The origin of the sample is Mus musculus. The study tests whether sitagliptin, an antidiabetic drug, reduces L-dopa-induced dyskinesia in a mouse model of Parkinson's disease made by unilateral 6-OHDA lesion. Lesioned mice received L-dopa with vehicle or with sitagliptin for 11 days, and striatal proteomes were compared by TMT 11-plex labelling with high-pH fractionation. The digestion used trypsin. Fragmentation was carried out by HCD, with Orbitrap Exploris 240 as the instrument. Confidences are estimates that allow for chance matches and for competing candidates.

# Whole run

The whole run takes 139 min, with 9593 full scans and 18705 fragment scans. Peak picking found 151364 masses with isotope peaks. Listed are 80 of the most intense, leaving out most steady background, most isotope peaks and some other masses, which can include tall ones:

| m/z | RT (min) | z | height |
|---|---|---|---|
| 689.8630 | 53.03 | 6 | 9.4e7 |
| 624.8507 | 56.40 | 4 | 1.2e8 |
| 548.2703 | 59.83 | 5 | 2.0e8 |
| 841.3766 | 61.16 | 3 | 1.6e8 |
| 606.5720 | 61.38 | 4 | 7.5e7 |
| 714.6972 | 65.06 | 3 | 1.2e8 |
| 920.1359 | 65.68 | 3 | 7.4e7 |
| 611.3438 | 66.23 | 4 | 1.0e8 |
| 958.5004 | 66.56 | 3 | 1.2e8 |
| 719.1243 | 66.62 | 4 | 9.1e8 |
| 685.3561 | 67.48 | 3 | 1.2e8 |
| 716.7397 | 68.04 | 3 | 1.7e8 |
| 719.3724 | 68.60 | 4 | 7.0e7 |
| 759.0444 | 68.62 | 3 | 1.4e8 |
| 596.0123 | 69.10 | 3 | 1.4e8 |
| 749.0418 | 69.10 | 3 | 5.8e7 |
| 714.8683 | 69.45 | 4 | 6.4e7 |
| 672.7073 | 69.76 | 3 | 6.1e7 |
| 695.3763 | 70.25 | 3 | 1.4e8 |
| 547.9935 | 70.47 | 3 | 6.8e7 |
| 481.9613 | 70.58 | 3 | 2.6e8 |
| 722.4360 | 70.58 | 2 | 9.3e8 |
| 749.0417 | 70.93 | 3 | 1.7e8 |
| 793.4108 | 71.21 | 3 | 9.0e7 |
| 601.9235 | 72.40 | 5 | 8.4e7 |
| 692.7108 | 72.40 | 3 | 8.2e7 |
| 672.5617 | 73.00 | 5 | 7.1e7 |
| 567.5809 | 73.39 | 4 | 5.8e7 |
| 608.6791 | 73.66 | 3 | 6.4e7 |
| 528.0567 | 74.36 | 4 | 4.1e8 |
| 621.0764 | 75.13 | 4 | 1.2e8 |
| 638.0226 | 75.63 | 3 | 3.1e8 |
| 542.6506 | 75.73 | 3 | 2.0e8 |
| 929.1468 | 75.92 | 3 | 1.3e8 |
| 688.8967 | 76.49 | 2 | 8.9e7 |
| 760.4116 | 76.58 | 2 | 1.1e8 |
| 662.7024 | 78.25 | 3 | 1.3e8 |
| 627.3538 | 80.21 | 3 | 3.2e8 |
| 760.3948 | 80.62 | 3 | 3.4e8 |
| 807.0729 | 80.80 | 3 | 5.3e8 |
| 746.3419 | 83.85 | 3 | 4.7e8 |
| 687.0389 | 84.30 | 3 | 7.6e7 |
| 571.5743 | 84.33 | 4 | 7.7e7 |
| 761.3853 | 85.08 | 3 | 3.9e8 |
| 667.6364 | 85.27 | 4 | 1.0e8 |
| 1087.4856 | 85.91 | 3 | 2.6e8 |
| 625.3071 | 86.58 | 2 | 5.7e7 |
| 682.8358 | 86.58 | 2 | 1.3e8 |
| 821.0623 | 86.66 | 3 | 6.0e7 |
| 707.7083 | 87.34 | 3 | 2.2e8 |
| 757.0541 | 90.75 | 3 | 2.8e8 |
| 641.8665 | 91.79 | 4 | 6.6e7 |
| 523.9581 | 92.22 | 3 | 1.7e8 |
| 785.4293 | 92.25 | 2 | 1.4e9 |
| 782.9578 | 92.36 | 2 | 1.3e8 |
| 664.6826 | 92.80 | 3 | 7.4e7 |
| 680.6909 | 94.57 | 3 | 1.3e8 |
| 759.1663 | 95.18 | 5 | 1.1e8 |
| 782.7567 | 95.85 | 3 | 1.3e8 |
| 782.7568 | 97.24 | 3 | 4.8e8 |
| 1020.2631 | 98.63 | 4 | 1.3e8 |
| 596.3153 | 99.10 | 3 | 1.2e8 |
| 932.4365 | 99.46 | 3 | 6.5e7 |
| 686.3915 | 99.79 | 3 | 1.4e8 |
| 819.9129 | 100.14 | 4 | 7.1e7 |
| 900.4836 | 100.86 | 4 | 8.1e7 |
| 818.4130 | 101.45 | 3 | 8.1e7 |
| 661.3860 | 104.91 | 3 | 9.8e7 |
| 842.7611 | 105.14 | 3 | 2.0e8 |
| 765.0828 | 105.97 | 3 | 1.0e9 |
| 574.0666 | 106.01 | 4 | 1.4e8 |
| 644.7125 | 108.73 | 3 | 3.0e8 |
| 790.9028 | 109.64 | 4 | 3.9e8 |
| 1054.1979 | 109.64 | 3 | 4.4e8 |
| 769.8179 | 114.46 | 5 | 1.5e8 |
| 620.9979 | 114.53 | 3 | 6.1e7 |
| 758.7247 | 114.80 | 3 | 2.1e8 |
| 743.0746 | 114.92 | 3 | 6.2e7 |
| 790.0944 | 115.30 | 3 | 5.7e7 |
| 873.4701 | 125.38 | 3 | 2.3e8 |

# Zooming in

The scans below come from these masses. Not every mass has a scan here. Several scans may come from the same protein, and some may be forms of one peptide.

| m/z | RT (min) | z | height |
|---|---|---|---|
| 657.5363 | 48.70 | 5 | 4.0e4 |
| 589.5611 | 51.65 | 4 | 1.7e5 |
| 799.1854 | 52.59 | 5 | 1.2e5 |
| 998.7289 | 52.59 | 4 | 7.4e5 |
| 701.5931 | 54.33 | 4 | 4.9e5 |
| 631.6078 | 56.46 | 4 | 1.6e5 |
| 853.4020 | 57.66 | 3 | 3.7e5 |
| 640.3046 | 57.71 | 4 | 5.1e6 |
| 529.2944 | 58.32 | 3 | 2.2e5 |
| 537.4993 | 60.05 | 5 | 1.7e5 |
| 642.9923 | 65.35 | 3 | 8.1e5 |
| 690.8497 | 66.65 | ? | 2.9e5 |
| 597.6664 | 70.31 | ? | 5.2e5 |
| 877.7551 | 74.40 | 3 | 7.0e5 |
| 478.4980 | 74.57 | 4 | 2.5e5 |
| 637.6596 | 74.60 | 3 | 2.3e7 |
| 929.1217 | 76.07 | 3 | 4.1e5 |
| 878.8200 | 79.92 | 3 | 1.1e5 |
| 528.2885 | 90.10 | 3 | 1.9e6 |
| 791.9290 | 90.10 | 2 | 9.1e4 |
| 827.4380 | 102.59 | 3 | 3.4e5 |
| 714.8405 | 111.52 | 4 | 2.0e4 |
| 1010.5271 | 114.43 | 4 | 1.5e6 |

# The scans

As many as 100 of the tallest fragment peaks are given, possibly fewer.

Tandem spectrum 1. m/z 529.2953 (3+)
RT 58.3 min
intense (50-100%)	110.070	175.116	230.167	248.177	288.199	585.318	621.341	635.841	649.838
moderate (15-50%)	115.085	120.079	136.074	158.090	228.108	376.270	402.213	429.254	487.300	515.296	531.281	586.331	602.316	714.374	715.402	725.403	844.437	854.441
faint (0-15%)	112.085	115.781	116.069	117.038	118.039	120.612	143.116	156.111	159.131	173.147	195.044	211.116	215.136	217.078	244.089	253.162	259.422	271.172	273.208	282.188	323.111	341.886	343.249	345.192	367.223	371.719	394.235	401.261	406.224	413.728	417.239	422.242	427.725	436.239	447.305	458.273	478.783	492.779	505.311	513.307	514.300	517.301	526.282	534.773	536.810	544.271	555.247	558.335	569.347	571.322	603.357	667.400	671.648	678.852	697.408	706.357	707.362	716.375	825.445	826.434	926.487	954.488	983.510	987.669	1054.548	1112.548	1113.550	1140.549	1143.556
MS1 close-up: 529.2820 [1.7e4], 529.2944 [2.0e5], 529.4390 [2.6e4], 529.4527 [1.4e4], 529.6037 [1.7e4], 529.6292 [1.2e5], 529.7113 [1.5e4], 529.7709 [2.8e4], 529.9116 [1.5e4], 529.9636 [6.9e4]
Peak labels:
y1	175.116
y2	288.199
y3	417.239
y4	531.281
y5	602.316
y6	715.402
y7	844.437
y11(2+)	621.341
b1	345.192
b2	402.213
b3	515.296
b4	586.331
b5(2+)	371.719
b6(2+)	436.239
b7(2+)	492.779
b9(2+)	585.318
b10(2+)	649.838
y1-NH3	158.090
y2-NH3	271.172
y7-H2O	826.434
y8-NH3	983.510
y9-NH3	1054.548
b5-NH3	725.403
b6-NH3	854.441
b6-NH3(2+)	427.725
a3	487.300
a4	558.335
int NE	244.089
immonium R-NH3	112.085
intact tag	230.167
Possible identities:
1. [TMT6plex]-DGLARELANEIR (confidence 99%)
Source protein: Rho GTPase-activating protein 35 (Arhgap35, Q91YM2)

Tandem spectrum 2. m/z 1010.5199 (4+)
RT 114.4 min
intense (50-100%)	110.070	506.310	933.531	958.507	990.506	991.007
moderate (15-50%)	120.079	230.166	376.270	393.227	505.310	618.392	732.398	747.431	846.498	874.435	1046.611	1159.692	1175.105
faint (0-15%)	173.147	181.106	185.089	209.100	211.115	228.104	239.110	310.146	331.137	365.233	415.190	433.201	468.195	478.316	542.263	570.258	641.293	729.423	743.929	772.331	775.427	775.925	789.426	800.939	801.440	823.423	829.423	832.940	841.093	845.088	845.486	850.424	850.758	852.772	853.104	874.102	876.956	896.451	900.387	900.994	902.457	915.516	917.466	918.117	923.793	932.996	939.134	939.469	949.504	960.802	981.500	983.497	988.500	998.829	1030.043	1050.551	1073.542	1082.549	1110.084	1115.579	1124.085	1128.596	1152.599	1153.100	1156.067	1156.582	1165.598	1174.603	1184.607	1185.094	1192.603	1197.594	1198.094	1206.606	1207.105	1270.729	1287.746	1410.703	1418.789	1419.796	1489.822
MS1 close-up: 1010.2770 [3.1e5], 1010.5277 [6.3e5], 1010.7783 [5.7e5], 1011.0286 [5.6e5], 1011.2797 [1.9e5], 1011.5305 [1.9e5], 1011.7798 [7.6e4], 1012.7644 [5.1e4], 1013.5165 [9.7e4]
Peak labels:
y1	376.270
y2	505.310
y3	618.392
y4	747.431
y5	846.498
y6	933.531
y7	1046.611
y8	1159.692
y9	1287.746
y10	1418.789
y11	1489.822
y16(2+)	1030.043
y21(3+)	949.504
b1	393.227
b2	506.310
b4	732.398
b5	845.486
b8	1192.603
b9(2+)	775.427
b10(2+)	832.940
b12(2+)	932.996
b13(2+)	990.506
b15(2+)	1082.549
b17(2+)	1206.606
b18(3+)	850.424
b19(3+)	874.102
y4-H2O	729.423
y6-H2O	915.516
y9-NH3	1270.729
b8-CH4SO	1128.596
b13-H2O(2+)	981.500
b15-H2O(2+)	1073.542
b17-H2O(2+)	1197.594
b17-NH3(2+)	1198.094
a1	365.233
a2	478.316
int HA-CO	181.106
int PS	185.089
int HA	209.100
int TH-CO	211.115
int TH	239.110
int THA	310.146
int AMQ	331.137
int PSFT	433.201
int HAMQ	468.195
int PSFTH	570.258
int PSFTHA	641.293
immonium H	110.070
immonium F	120.079
intact tag	230.166
b9(2+) 13C	775.925
b18(3+) 13C	850.758
b19(3+) 13C	874.435
b13(2+) 13C	991.007
b17(2+) 13C	1207.105
y10 13C	1419.796
Possible identities:
1. [TMT6plex]-YLPELM[Oxidation]AEK[TMT6plex]DSLDPSFTHAMQLLSVEIEK[TMT6plex] via the M+1 peak (confidence 90%)
Source protein: KH domain-containing, RNA-binding, signal transduction-associated protein 1 (Khdrbs1, Q60749)

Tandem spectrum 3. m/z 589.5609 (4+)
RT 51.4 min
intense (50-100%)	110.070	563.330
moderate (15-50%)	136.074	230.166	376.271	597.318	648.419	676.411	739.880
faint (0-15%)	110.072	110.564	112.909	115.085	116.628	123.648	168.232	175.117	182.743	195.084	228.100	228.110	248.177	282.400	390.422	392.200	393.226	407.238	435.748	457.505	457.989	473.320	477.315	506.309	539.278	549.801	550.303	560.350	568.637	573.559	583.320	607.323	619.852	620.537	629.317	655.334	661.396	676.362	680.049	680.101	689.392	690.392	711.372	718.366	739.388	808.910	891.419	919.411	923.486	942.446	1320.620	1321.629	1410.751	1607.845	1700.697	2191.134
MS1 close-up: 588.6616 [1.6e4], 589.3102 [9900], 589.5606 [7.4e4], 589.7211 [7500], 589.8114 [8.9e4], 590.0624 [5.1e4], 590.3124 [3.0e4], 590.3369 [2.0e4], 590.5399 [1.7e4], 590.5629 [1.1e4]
Peak labels:
y1	376.271
y2	477.315
y8(2+)	629.317
b1	393.226
b2	506.309
b3	563.330
b4	676.411
b5(2+)	407.238
b6(2+)	435.748
b8(2+)	549.801
y3-CH4SO	560.350
y3-NH3	607.323
y4-CH4SO	689.392
y6-CH4SO	923.486
y8-CH4SO(2+)	597.318
b10-NH3(2+)	676.362
a4	648.419
prec-CH4SO(4+)	573.559
immonium H	110.070
immonium Y	136.074
intact tag	230.166
b8(2+) 13C	550.303
Possible identities:
1. [TMT6plex]-YLGLHGLDNRAYEM[Oxidation]TK[TMT6plex] (confidence 99%)
Source protein: A-type potassium channel modulatory protein DPP6 (Dpp6, Q9Z218)

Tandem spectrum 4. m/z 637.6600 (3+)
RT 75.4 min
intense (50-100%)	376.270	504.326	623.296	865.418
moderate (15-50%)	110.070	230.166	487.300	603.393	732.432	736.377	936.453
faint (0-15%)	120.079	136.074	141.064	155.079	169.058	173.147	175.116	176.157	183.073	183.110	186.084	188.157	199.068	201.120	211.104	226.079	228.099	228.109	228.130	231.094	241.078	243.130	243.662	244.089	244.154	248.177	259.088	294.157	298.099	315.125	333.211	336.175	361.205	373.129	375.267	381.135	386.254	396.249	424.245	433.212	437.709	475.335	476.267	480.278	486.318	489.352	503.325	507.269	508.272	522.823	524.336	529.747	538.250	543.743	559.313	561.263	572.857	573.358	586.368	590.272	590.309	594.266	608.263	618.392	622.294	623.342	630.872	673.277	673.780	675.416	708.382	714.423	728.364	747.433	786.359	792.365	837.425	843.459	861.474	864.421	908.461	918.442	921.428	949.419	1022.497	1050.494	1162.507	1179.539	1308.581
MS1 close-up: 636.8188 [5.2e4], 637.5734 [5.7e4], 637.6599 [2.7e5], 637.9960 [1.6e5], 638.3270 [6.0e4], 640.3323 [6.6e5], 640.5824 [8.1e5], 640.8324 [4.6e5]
Peak labels:
y1	376.270
y2	504.326
y3	603.393
y4	732.432
y5	861.474
b1	361.205
b2	508.272
b3	623.296
b4	736.377
b5	865.418
b6	936.453
b7	1050.494
b8	1179.539
b9	1308.581
y2-H2O	486.318
y2-NH3	487.300
y2-NH3(2+)	244.154
y3-NH3	586.368
y4-H2O	714.423
y5-H2O	843.459
b6-H2O	918.442
b8-NH3	1162.507
a1	333.211
a2	480.278
a4	708.382
a5	837.425
a6	908.461
a7	1022.497
int AN	186.084
int NE-H2O	226.079
int VQ	228.130
int EE-CO	231.094
int EE-H2O	241.078
int LE	243.130
int NE	244.089
int EE	259.088
int EAN	315.125
int NEE	373.129
immonium F	120.079
intact tag	230.166
Possible identities:
1. [TMT6plex]-MFDLEANEEVQK[TMT6plex] (confidence 99%)
Source protein: A-type potassium channel modulatory protein DPP6 (Dpp6, Q9Z218)

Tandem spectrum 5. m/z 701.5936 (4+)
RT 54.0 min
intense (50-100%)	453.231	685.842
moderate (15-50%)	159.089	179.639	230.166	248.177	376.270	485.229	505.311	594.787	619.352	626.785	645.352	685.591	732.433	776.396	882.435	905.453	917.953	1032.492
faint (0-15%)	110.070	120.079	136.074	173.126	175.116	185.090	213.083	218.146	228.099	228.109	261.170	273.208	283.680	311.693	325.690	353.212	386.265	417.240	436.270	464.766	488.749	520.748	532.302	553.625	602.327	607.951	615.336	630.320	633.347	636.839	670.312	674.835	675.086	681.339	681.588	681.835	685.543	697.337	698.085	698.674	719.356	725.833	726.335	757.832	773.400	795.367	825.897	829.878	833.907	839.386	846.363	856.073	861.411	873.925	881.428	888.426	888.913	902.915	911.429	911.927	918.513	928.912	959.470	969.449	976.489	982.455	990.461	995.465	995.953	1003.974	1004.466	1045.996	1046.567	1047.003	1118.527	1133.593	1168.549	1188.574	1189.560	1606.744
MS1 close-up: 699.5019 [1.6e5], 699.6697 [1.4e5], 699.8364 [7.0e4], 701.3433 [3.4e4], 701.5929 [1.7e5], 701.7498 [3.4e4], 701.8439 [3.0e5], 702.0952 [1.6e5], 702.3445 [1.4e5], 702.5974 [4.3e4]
Peak labels:
y1	376.270
y2	505.311
y3	619.352
y4	732.433
y5	918.513
y6	1046.567
y7	1133.593
y8(2+)	645.352
y10(2+)	776.396
y11(2+)	833.907
y12(2+)	882.435
y13(2+)	917.953
y15(2+)	1003.974
b1	386.265
b3(2+)	325.690
b6	969.449
b6(2+)	485.229
b7(2+)	520.748
b9(2+)	626.785
b11(2+)	757.832
y3-NH3	602.327
y8-NH3(2+)	636.839
y12-NH3(2+)	873.925
y15-NH3(2+)	995.465
b2-NH3	532.302
b3-NH3	633.347
b6-CH4SO	905.453
b7-CH4SO	976.489
prec-CH4SO(4+)	685.591
prec-NH3(4+)	697.337
immonium F	120.079
immonium Y	136.074
immonium W	159.089
intact tag	230.166
prec-CH4SO(4+) 13C	685.842
Possible identities:
1. [TMT6plex]-RYTM[Oxidation]GDAPDFDRSQWLNEK[TMT6plex] (confidence 99%)
Source protein: Glutathione S-transferase Mu 1 (Gstm1, P10649)

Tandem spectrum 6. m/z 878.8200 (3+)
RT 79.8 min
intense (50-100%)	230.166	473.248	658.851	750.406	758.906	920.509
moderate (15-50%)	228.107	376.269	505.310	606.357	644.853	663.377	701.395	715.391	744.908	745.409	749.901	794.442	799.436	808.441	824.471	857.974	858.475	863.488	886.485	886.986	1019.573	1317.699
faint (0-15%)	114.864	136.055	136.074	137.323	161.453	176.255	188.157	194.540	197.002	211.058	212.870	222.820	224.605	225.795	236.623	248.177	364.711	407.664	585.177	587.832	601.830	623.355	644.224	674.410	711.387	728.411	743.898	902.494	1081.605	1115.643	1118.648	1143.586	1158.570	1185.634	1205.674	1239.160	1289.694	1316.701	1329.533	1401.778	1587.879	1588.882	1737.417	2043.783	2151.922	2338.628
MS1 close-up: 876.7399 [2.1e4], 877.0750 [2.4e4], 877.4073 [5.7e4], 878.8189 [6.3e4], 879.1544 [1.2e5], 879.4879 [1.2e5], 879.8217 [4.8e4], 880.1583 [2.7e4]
Peak labels:
y1	376.269
y2	505.310
y3	606.357
y4	663.377
y5	750.406
y6	863.488
y7	920.509
y8	1019.573
y9	1118.648
y10	1205.674
y18(2+)	1081.605
b2	473.248
b4	728.411
b4(2+)	364.711
b8(2+)	601.830
b9	1316.701
b9(2+)	658.851
b10(2+)	715.391
b11(2+)	758.906
b12(2+)	808.441
b13(2+)	857.974
b14(2+)	886.485
y7-H2O	902.494
b4-NH3	711.387
b5-NH3	824.471
b8-NH3	1185.634
b11-H2O(2+)	749.901
b12-H2O(2+)	799.436
immonium Y	136.074
intact tag	230.166
b13(2+) 13C	858.475
b14(2+) 13C	886.986
Possible identities:
1. [TMT6plex]-QDVRIPTYNISVVGLSGTEK[TMT6plex] (confidence 99%)
Source protein: Rho GTPase-activating protein 35 (Arhgap35, Q91YM2)

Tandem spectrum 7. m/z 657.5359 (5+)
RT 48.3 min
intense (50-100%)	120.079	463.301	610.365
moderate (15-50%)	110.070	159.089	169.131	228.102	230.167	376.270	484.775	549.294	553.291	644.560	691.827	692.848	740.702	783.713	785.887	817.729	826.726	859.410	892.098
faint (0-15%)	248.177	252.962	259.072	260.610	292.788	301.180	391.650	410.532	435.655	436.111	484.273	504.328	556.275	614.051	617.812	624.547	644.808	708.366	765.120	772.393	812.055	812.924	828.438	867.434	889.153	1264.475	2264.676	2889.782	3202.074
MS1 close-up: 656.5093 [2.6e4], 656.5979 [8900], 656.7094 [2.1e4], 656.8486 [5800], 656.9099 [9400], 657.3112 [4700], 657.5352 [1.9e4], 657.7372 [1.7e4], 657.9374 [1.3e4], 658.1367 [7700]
Peak labels:
y1	376.270
y2	463.301
y3	610.365
b4(2+)	484.775
b5(2+)	549.294
b8(2+)	692.848
b9(2+)	785.887
b14(3+)	740.702
b15(3+)	783.713
b16(3+)	826.726
b18(3+)	892.098
immonium H	110.070
immonium F	120.079
immonium W	159.089
intact tag	230.167
Possible identities:
1. [TMT6plex]-K[TMT6plex]HEDESEAWLHRQN[Deamidated]EEPVFSK[TMT6plex] (confidence 70%)
2. [TMT6plex]-K[TMT6plex]HEDESEAWLHRQ[Deamidated]NEEPVFSK[TMT6plex] (confidence 15%)
3. [TMT6plex]-K[TMT6plex]HEDESEAWLHRQNEEPVFSK[TMT6plex] via the M+1 peak (confidence 10%)
Source protein: A-type potassium channel modulatory protein DPP6 (Dpp6, Q9Z218)

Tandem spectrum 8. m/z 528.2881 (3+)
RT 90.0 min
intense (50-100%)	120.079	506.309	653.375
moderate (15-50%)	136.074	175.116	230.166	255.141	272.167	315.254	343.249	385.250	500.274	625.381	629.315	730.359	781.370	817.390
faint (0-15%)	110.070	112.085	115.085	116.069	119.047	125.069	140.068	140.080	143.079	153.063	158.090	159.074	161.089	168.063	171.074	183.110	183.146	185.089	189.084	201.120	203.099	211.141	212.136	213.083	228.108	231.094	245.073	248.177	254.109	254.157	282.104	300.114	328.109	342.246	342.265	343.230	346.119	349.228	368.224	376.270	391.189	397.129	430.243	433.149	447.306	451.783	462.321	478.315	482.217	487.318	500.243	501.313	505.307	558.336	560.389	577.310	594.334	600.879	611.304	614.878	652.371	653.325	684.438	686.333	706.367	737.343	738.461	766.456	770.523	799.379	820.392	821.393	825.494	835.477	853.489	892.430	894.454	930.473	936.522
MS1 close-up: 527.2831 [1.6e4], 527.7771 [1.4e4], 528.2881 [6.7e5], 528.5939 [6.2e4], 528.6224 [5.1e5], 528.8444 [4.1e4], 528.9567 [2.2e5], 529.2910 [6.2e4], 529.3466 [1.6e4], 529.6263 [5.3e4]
Peak labels:
y1	175.116
y2	272.167
y3	385.250
y4	500.274
y5	629.315
y6	730.359
y7	817.390
y8	930.473
b1	343.249
b2	506.309
b3	653.375
b4	766.456
b5	853.489
y1-NH3	158.090
y2-H2O	254.157
y2-NH3	255.141
y3-NH3	368.224
y5-H2O	611.304
y7-H2O	799.379
b5-H2O	835.477
b6-H2O	936.522
a1	315.254
a2	478.315
a3	625.381
a4	738.461
a5	825.494
int ST-CO	161.089
int ST-H2O	171.074
int LS-H2O	183.110
int LP-CO	183.146
int ST	189.084
int LS	201.120
int TE-CO	203.099
int LP	211.141
int TE-H2O	213.083
int TE	231.094
int ED	245.073
int TED-H2O	328.109
int TED	346.119
int STED	433.149
immonium R-NH3	112.085
immonium F	120.079
immonium Y	136.074
intact tag	230.166
Possible identities:
1. [TMT6plex]-IYFLSTEDLPR (confidence 99%)
Source protein: A-type potassium channel modulatory protein DPP6 (Dpp6, Q9Z218)

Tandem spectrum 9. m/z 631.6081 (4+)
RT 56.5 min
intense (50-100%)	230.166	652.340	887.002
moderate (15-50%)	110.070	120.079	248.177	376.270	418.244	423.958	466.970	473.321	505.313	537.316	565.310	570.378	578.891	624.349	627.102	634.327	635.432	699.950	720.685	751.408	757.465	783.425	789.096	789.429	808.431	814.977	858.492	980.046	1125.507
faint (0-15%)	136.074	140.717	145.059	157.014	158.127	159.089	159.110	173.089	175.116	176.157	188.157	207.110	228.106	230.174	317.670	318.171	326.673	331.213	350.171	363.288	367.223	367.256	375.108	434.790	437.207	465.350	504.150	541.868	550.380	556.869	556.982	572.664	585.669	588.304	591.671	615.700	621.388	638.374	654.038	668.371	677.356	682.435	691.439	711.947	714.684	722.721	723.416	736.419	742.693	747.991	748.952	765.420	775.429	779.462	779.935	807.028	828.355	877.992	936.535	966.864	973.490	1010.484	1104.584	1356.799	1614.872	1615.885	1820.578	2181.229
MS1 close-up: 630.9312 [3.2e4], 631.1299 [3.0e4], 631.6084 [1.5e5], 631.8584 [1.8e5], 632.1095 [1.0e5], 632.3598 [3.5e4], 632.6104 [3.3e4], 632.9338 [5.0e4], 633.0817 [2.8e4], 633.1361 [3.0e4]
Peak labels:
y1	376.270
y5(2+)	550.380
y5(3+)	367.256
y6(2+)	578.891
y7(2+)	635.432
y7(3+)	423.958
y8(2+)	699.950
y8(3+)	466.970
y9(2+)	757.465
y9(3+)	505.313
y10(2+)	814.977
y11(2+)	858.492
y11(3+)	572.664
y12(2+)	887.002
y12(3+)	591.671
y13(2+)	936.535
y14(2+)	980.046
b1	331.213
b2	418.244
b3	565.310
b4	652.340
b5	751.408
b6	808.431
b8	1010.484
b9	1125.507
y5-NH3(2+)	541.868
y6-NH3(2+)	570.378
y8-NH3(2+)	691.439
y9-NH3(2+)	748.952
y12-H2O(2+)	877.992
b4-H2O	634.327
a3	537.316
a4	624.349
a5	723.416
prec-H2O(4+)	627.102
int GS	145.059
int GSDD	375.108
immonium F	120.079
intact tag	230.166
Possible identities:
1. [TMT6plex]-TSFSVGSDDELGPIRK[TMT6plex]K[TMT6plex] (confidence 99%)
Source protein: Rho GTPase-activating protein 35 (Arhgap35, Q91YM2)

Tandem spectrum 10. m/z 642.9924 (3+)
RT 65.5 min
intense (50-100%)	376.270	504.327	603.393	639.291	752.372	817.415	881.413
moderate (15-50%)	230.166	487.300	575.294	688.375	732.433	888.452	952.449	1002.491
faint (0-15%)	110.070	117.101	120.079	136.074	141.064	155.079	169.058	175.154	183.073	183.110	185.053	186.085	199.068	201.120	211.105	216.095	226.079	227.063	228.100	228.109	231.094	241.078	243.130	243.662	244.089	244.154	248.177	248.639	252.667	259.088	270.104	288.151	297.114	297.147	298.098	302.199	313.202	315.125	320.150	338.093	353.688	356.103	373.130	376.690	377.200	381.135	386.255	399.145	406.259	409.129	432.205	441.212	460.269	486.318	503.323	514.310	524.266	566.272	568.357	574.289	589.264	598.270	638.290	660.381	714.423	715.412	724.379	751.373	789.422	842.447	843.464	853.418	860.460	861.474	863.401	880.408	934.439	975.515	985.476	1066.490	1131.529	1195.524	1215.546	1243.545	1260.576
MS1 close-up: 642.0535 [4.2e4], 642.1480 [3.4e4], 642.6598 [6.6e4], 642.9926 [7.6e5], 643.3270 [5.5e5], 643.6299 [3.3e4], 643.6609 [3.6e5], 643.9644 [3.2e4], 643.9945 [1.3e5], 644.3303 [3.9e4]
Against scan 4, this peptide measures about 16.00 Da heavier. The peaks in common include that scan's y1, y2, y3, y4 and y5. Shifted by that mass: that scan's b1 to 377.200, b2 to 524.266, b3 to 639.291, b4 to 752.372, b5 to 881.413.
Peak labels:
y1	376.270
y2	504.327
y2(2+)	252.667
y3	603.393
y3(2+)	302.199
y4	732.433
y5	861.474
y6	975.515
b1	377.200
b2	524.266
b3	639.291
b4	752.372
b5	881.413
b6	952.449
b7	1066.490
b8	1195.524
y2-H2O	486.318
y2-NH3	487.300
y2-NH3(2+)	244.154
y4-H2O	714.423
y4-NH3	715.412
y5-H2O	843.464
b2-CH4SO	460.269
b3-CH4SO	575.294
b4-CH4SO	688.375
b5-CH4SO	817.415
b5-H2O	863.401
b6-CH4SO	888.452
b6-H2O	934.439
b7-CH4SO	1002.491
b8-CH4SO	1131.529
b9-CH4SO	1260.576
a4	724.379
a5	853.418
int AN	186.085
int NE-CO	216.095
int NE-H2O	226.079
int EE-CO	231.094
int EE-H2O	241.078
int LE	243.130
int NE	244.089
int EE	259.088
int EAN-H2O	297.114
int EAN	315.125
int NEE	373.130
immonium F	120.079
intact tag	230.166
Possible identities:
1. [TMT6plex]-M[Oxidation]FDLEANEEVQK[TMT6plex] (confidence 99%)
Source protein: A-type potassium channel modulatory protein DPP6 (Dpp6, Q9Z218)

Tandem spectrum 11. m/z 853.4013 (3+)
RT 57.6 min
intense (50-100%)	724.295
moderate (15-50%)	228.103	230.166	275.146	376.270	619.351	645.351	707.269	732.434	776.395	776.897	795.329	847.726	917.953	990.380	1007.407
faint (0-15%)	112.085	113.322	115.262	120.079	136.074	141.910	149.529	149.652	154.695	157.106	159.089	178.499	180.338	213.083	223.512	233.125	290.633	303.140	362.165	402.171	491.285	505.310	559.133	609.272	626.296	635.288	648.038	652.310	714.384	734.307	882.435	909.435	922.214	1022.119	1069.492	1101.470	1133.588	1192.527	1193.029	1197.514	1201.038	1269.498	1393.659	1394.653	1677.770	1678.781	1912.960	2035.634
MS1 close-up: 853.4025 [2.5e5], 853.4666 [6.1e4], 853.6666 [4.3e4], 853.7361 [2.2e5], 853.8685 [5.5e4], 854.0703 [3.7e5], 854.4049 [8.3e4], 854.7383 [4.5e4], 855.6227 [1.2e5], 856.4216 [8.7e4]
Against scan 5, the neutral mass is about 245.16 Da lighter. The peaks in common include scan 5's y2, y3, y4, y7, y8(2+), y10(2+), y12(2+) and y13(2+). Shifted by that mass: that scan's b6 to 724.295.
Peak labels:
y1	376.270
y2	505.310
y3	619.351
y4	732.434
y7	1133.588
y8(2+)	645.351
y10(2+)	776.395
y12(2+)	882.435
y13(2+)	917.953
y16(2+)	1069.492
b5	609.272
b6	724.295
b7	795.329
b9	1007.407
b11	1269.498
y13-NH3(2+)	909.435
y18-NH3(2+)	1193.029
b2-NH3	303.140
b6-NH3	707.269
b9-NH3	990.380
prec-NH3(3+)	847.726
int PD	213.083
int SQW	402.171
immonium R-NH3	112.085
immonium F	120.079
immonium Y	136.074
immonium W	159.089
intact tag	230.166
y10(2+) 13C	776.897
Possible identities:
1. RYTMGDAPDFDRSQWLNEK[TMT6plex] (confidence 99%)
Source protein: Glutathione S-transferase Mu 1 (Gstm1, P10649)

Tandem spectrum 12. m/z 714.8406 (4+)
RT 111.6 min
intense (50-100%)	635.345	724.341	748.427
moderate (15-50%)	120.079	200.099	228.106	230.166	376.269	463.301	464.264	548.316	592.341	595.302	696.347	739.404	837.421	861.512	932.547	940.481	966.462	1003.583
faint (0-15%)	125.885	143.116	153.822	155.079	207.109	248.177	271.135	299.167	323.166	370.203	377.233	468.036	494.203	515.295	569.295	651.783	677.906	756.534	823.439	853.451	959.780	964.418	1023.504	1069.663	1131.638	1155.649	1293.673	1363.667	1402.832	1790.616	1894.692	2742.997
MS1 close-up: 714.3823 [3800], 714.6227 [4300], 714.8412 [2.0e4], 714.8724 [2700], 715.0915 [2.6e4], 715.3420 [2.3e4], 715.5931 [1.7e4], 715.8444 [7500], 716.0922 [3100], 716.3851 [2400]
Peak labels:
y1	376.269
y2	463.301
y3	592.341
y4	739.404
y4(2+)	370.203
y5	853.451
y6	940.481
b1	377.233
b2	464.264
b3	595.302
b4	724.341
b5	837.421
b6	966.462
a4	696.347
immonium F	120.079
intact tag	230.166
Possible identities:
1. [TMT6plex]-FSMELEGNDGLSFIM[Oxidation]SNFESK[TMT6plex] (confidence 99%)
Source protein: Rho GTPase-activating protein 35 (Arhgap35, Q91YM2)

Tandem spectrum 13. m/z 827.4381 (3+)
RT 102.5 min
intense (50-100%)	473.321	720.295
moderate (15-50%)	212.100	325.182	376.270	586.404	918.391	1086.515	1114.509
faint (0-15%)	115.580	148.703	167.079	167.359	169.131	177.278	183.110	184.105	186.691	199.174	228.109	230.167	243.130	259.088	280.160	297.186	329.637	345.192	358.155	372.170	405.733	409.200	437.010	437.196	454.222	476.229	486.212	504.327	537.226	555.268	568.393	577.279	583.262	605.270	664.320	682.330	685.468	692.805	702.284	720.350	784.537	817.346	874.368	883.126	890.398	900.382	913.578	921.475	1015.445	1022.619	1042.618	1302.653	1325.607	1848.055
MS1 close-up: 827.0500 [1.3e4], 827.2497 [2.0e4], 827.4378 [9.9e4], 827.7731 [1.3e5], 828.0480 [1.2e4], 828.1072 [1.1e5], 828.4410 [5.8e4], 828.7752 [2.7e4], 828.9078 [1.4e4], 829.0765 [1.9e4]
Peak labels:
y1	376.270
y2	473.321
y3	586.404
y4	685.468
y5	784.537
y6	913.578
y7	1042.618
b1	345.192
b2	476.229
b3	605.270
b4	720.295
b5	817.346
b6	918.391
b7	1015.445
b8	1114.509
b10	1325.607
y3-H2O	568.393
b4-H2O	702.284
b6-H2O	900.382
a3	577.279
a6	890.398
a8	1086.515
int PN-CO	184.105
int PN	212.100
int IE	243.130
int EE	259.088
int PNI	325.182
int EEV	358.155
int IEE	372.170
int PNIE	454.222
int NIEE	486.212
int PNIEE	583.262
int PNIEEV	682.330
intact tag	230.167
Possible identities:
1. [TMT6plex]-DMEDPTPVPNIEEVVLPK[TMT6plex] (confidence 99%)
Source protein: SWI/SNF complex subunit SMARCC1 (Smarcc1, P97496)

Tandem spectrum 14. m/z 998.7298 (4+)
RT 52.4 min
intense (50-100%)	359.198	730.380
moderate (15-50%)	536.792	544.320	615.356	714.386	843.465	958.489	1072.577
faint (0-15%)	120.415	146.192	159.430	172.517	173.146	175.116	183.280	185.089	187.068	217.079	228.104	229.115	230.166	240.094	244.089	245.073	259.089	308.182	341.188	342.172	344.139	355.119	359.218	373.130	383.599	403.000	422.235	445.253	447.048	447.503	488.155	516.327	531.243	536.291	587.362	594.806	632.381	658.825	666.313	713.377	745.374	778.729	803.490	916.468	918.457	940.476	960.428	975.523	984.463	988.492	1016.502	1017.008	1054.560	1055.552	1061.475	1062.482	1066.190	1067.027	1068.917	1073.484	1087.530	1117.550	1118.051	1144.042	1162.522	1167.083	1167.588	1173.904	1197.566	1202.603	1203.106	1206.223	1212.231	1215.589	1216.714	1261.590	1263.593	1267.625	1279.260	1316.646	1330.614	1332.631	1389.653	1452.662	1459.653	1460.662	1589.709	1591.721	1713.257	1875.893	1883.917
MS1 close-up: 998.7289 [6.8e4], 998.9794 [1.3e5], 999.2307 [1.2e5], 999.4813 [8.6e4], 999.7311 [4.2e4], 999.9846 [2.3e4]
Peak labels:
y1	175.116
y3	359.198
y5	531.243
y7	975.523
y8	1072.577
y8(2+)	536.792
y10	1316.646
y10(2+)	658.825
y15(2+)	1016.502
y16(2+)	1067.027
y17(2+)	1117.550
y17(3+)	745.374
y18(2+)	1167.083
y19(2+)	1202.603
b3	445.253
b4	544.320
b5	615.356
b6	730.380
b7	843.465
b8	958.489
b9	1087.530
b10	1215.589
b11	1330.614
b12	1459.653
b24(2+)	1460.662
y3-H2O	341.188
y3-NH3	342.172
y8-H2O	1054.560
y8-NH3	1055.552
b8-H2O	940.476
b10-H2O	1197.566
a4	516.327
a5	587.362
int PS	185.089
int AD	187.068
int DE-CO	217.079
int DL	229.115
int QD	244.089
int DE	245.073
int EE	259.089
int DLD	344.139
int DEQ-H2O	355.119
int DEQ	373.130
int DEQD	488.155
int PSK[TMT6plex]GD	714.386
intact tag	230.166
y15(2+) 13C	1017.008
y17(2+) 13C	1118.051
y18(2+) 13C	1167.588
y19(2+) 13C	1203.106
Possible identities:
1. [TMT6plex]-GGTVADLDEQDEEAVTTGGK[TMT6plex]EDEDPSK[TMT6plex]GDPSR (confidence 99%)
Source protein: SWI/SNF complex subunit SMARCC1 (Smarcc1, P97496)

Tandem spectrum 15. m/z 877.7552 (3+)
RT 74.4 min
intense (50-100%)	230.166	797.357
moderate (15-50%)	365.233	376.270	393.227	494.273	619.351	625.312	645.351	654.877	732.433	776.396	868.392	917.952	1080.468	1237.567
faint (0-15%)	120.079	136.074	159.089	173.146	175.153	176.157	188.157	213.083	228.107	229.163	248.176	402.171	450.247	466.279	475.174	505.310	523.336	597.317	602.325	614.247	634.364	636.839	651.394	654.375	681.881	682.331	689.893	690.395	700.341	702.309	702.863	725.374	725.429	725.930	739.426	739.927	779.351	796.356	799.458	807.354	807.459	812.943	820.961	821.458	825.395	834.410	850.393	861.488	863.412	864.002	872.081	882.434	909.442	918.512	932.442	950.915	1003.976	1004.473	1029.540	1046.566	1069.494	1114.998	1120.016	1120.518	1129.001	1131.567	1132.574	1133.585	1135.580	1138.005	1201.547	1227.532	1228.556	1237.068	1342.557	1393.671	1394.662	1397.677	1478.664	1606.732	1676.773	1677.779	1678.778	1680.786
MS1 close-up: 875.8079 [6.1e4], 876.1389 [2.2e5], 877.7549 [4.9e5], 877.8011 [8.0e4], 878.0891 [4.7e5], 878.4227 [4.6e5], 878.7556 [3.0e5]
Relative to scan 11, this peptide measures about 73.06 Da heavier. Shared peaks include that scan's y3, y4, y7, y8(2+), y10(2+), y12(2+), y13(2+) and y16(2+). Shifted by that mass: that scan's b5 to 682.331 (b4 here), b6 to 797.357 (b5 here), b7 to 868.392 (b6 here), b9 to 1080.468 (b8 here), b11 to 1342.557 (b10 here).
Peak labels:
y1	376.270
y2	505.310
y3	619.351
y4	732.433
y5	918.512
y6	1046.566
y7	1133.585
y8(2+)	645.351
y9(2+)	702.863
y10(2+)	776.396
y12(2+)	882.434
y13(2+)	917.952
y15(2+)	1003.976
y16(2+)	1069.494
y17(2+)	1120.016
b1	393.227
b2	494.273
b3	625.312
b4	682.331
b5	797.357
b6	868.392
b8	1080.468
b9	1227.532
b10	1342.557
y3-NH3	602.325
y6-NH3	1029.540
y8-NH3(2+)	636.839
y11-NH3(2+)	825.395
y13-NH3(2+)	909.442
b5-H2O	779.351
a1	365.233
a2	466.279
a3	597.317
prec-NH3(3+)	872.081
int PD	213.083
int SQW	402.171
int PDFD	475.174
immonium F	120.079
immonium Y	136.074
immonium W	159.089
intact tag	230.166
y15(2+) 13C	1004.473
y17(2+) 13C	1120.518
Possible identities:
1. [TMT6plex]-YTMGDAPDFDRSQWLNEK[TMT6plex] (confidence 99%)
Source protein: Glutathione S-transferase Mu 1 (Gstm1, P10649)

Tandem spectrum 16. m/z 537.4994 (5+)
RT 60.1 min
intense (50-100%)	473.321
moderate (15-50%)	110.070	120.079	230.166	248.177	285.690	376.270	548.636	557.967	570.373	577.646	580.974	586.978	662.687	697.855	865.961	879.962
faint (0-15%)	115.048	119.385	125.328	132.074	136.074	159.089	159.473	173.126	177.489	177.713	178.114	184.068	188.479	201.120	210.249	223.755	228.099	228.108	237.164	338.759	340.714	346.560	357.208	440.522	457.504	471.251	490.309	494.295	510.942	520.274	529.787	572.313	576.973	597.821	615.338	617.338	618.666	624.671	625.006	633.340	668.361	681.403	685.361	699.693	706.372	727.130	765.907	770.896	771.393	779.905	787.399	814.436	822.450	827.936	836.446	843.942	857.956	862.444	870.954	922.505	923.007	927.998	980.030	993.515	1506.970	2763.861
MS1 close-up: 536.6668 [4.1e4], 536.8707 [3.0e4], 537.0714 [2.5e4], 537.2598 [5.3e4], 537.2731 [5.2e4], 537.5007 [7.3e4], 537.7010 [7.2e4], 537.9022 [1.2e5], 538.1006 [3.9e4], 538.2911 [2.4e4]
Peak labels:
y1	376.270
y2	473.321
y2(2+)	237.164
y3	570.373
y3(2+)	285.690
b10(2+)	706.372
b10(3+)	471.251
b11(2+)	779.905
b11(3+)	520.274
b12(2+)	836.446
b12(3+)	557.967
b13(2+)	879.962
b13(3+)	586.978
b14(3+)	624.671
b15(2+)	993.515
b15(3+)	662.687
y4-NH3	681.403
b8-NH3(2+)	597.821
b9-NH3(2+)	633.340
b10-NH3(2+)	697.855
b11-H2O(2+)	770.896
b11-NH3(2+)	771.393
b12-NH3(2+)	827.936
b13-H2O(2+)	870.954
b14-NH3(2+)	927.998
int LS-CO	173.126
int LS	201.120
immonium F	120.079
intact tag	230.166
b14(3+) 13C	625.006
Possible identities:
1. [TMT6plex]-DRNNVLNRAEFLSLNQPPK[TMT6plex] (confidence 99%)
Source protein: Inactive phospholipid phosphatase 7 (Plpp7, Q91WB2)

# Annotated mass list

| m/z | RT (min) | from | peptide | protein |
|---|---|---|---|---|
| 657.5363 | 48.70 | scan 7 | [TMT6plex]-K[TMT6plex]HEDESEAWLHRQN[Deamidated]EEPVFSK[TMT6plex] (modification uncertain) | Dpp6 |
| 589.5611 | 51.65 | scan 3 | [TMT6plex]-YLGLHGLDNRAYEM[Oxidation]TK[TMT6plex] | Dpp6 |
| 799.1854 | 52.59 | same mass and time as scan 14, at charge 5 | [TMT6plex]-GGTVADLDEQDEEAVTTGGK[TMT6plex]EDEDPSK[TMT6plex]GDPSR | Smarcc1 |
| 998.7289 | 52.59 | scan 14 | [TMT6plex]-GGTVADLDEQDEEAVTTGGK[TMT6plex]EDEDPSK[TMT6plex]GDPSR | Smarcc1 |
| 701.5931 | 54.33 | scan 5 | [TMT6plex]-RYTM[Oxidation]GDAPDFDRSQWLNEK[TMT6plex] | Gstm1 |
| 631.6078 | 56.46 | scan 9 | [TMT6plex]-TSFSVGSDDELGPIRK[TMT6plex]K[TMT6plex] | Arhgap35 |
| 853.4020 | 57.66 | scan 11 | RYTMGDAPDFDRSQWLNEK[TMT6plex] | Gstm1 |
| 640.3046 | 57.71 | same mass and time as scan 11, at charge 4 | RYTMGDAPDFDRSQWLNEK[TMT6plex] | Gstm1 |
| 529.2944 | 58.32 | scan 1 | [TMT6plex]-DGLARELANEIR | Arhgap35 |
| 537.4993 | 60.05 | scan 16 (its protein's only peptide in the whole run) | [TMT6plex]-DRNNVLNRAEFLSLNQPPK[TMT6plex] | Plpp7 (rests on one peptide) |
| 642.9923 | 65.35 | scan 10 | [TMT6plex]-M[Oxidation]FDLEANEEVQK[TMT6plex] | Dpp6 |
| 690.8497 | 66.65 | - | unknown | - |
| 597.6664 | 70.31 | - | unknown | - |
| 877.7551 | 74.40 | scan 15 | [TMT6plex]-YTMGDAPDFDRSQWLNEK[TMT6plex] | Gstm1 |
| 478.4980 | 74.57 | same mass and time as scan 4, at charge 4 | [TMT6plex]-MFDLEANEEVQK[TMT6plex] | Dpp6 |
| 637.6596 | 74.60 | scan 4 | [TMT6plex]-MFDLEANEEVQK[TMT6plex] | Dpp6 |
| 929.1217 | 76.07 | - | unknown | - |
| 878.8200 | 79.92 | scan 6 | [TMT6plex]-QDVRIPTYNISVVGLSGTEK[TMT6plex] | Arhgap35 |
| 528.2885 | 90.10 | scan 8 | [TMT6plex]-IYFLSTEDLPR | Dpp6 |
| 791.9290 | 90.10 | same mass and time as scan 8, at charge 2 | [TMT6plex]-IYFLSTEDLPR | Dpp6 |
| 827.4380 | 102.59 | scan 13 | [TMT6plex]-DMEDPTPVPNIEEVVLPK[TMT6plex] | Smarcc1 |
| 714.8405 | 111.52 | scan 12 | [TMT6plex]-FSMELEGNDGLSFIM[Oxidation]SNFESK[TMT6plex] | Arhgap35 |
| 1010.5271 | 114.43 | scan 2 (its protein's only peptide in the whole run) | [TMT6plex]-YLPELM[Oxidation]AEK[TMT6plex]DSLDPSFTHAMQLLSVEIEK[TMT6plex] via the M+1 peak | Khdrbs1 (rests on one peptide) |

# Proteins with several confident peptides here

- Scans 1, 6, 9 and 12: 4 peptides of Rho GTPase-activating protein 35 (Arhgap35, Q91YM2). These scans cover residues 7-26, 606-617, 1013-1033 and 1173-1189 of its 1499 residues.
- Scans 3, 4, 7, 8 and 10: 4 peptides of A-type potassium channel modulatory protein DPP6 (Dpp6, Q9Z218). These scans cover residues 360-380, 439-449, 512-523 and 695-710 of its 804 residues.
- Scans 5, 11 and 15: 2 peptides of Glutathione S-transferase Mu 1 (Gstm1, P10649). These scans cover residues 32-50 of its 218 residues.
- Scans 13 and 14: 2 peptides of SWI/SNF complex subunit SMARCC1 (Smarcc1, P97496). These scans cover residues 369-386 and 401-432 of its 1104 residues.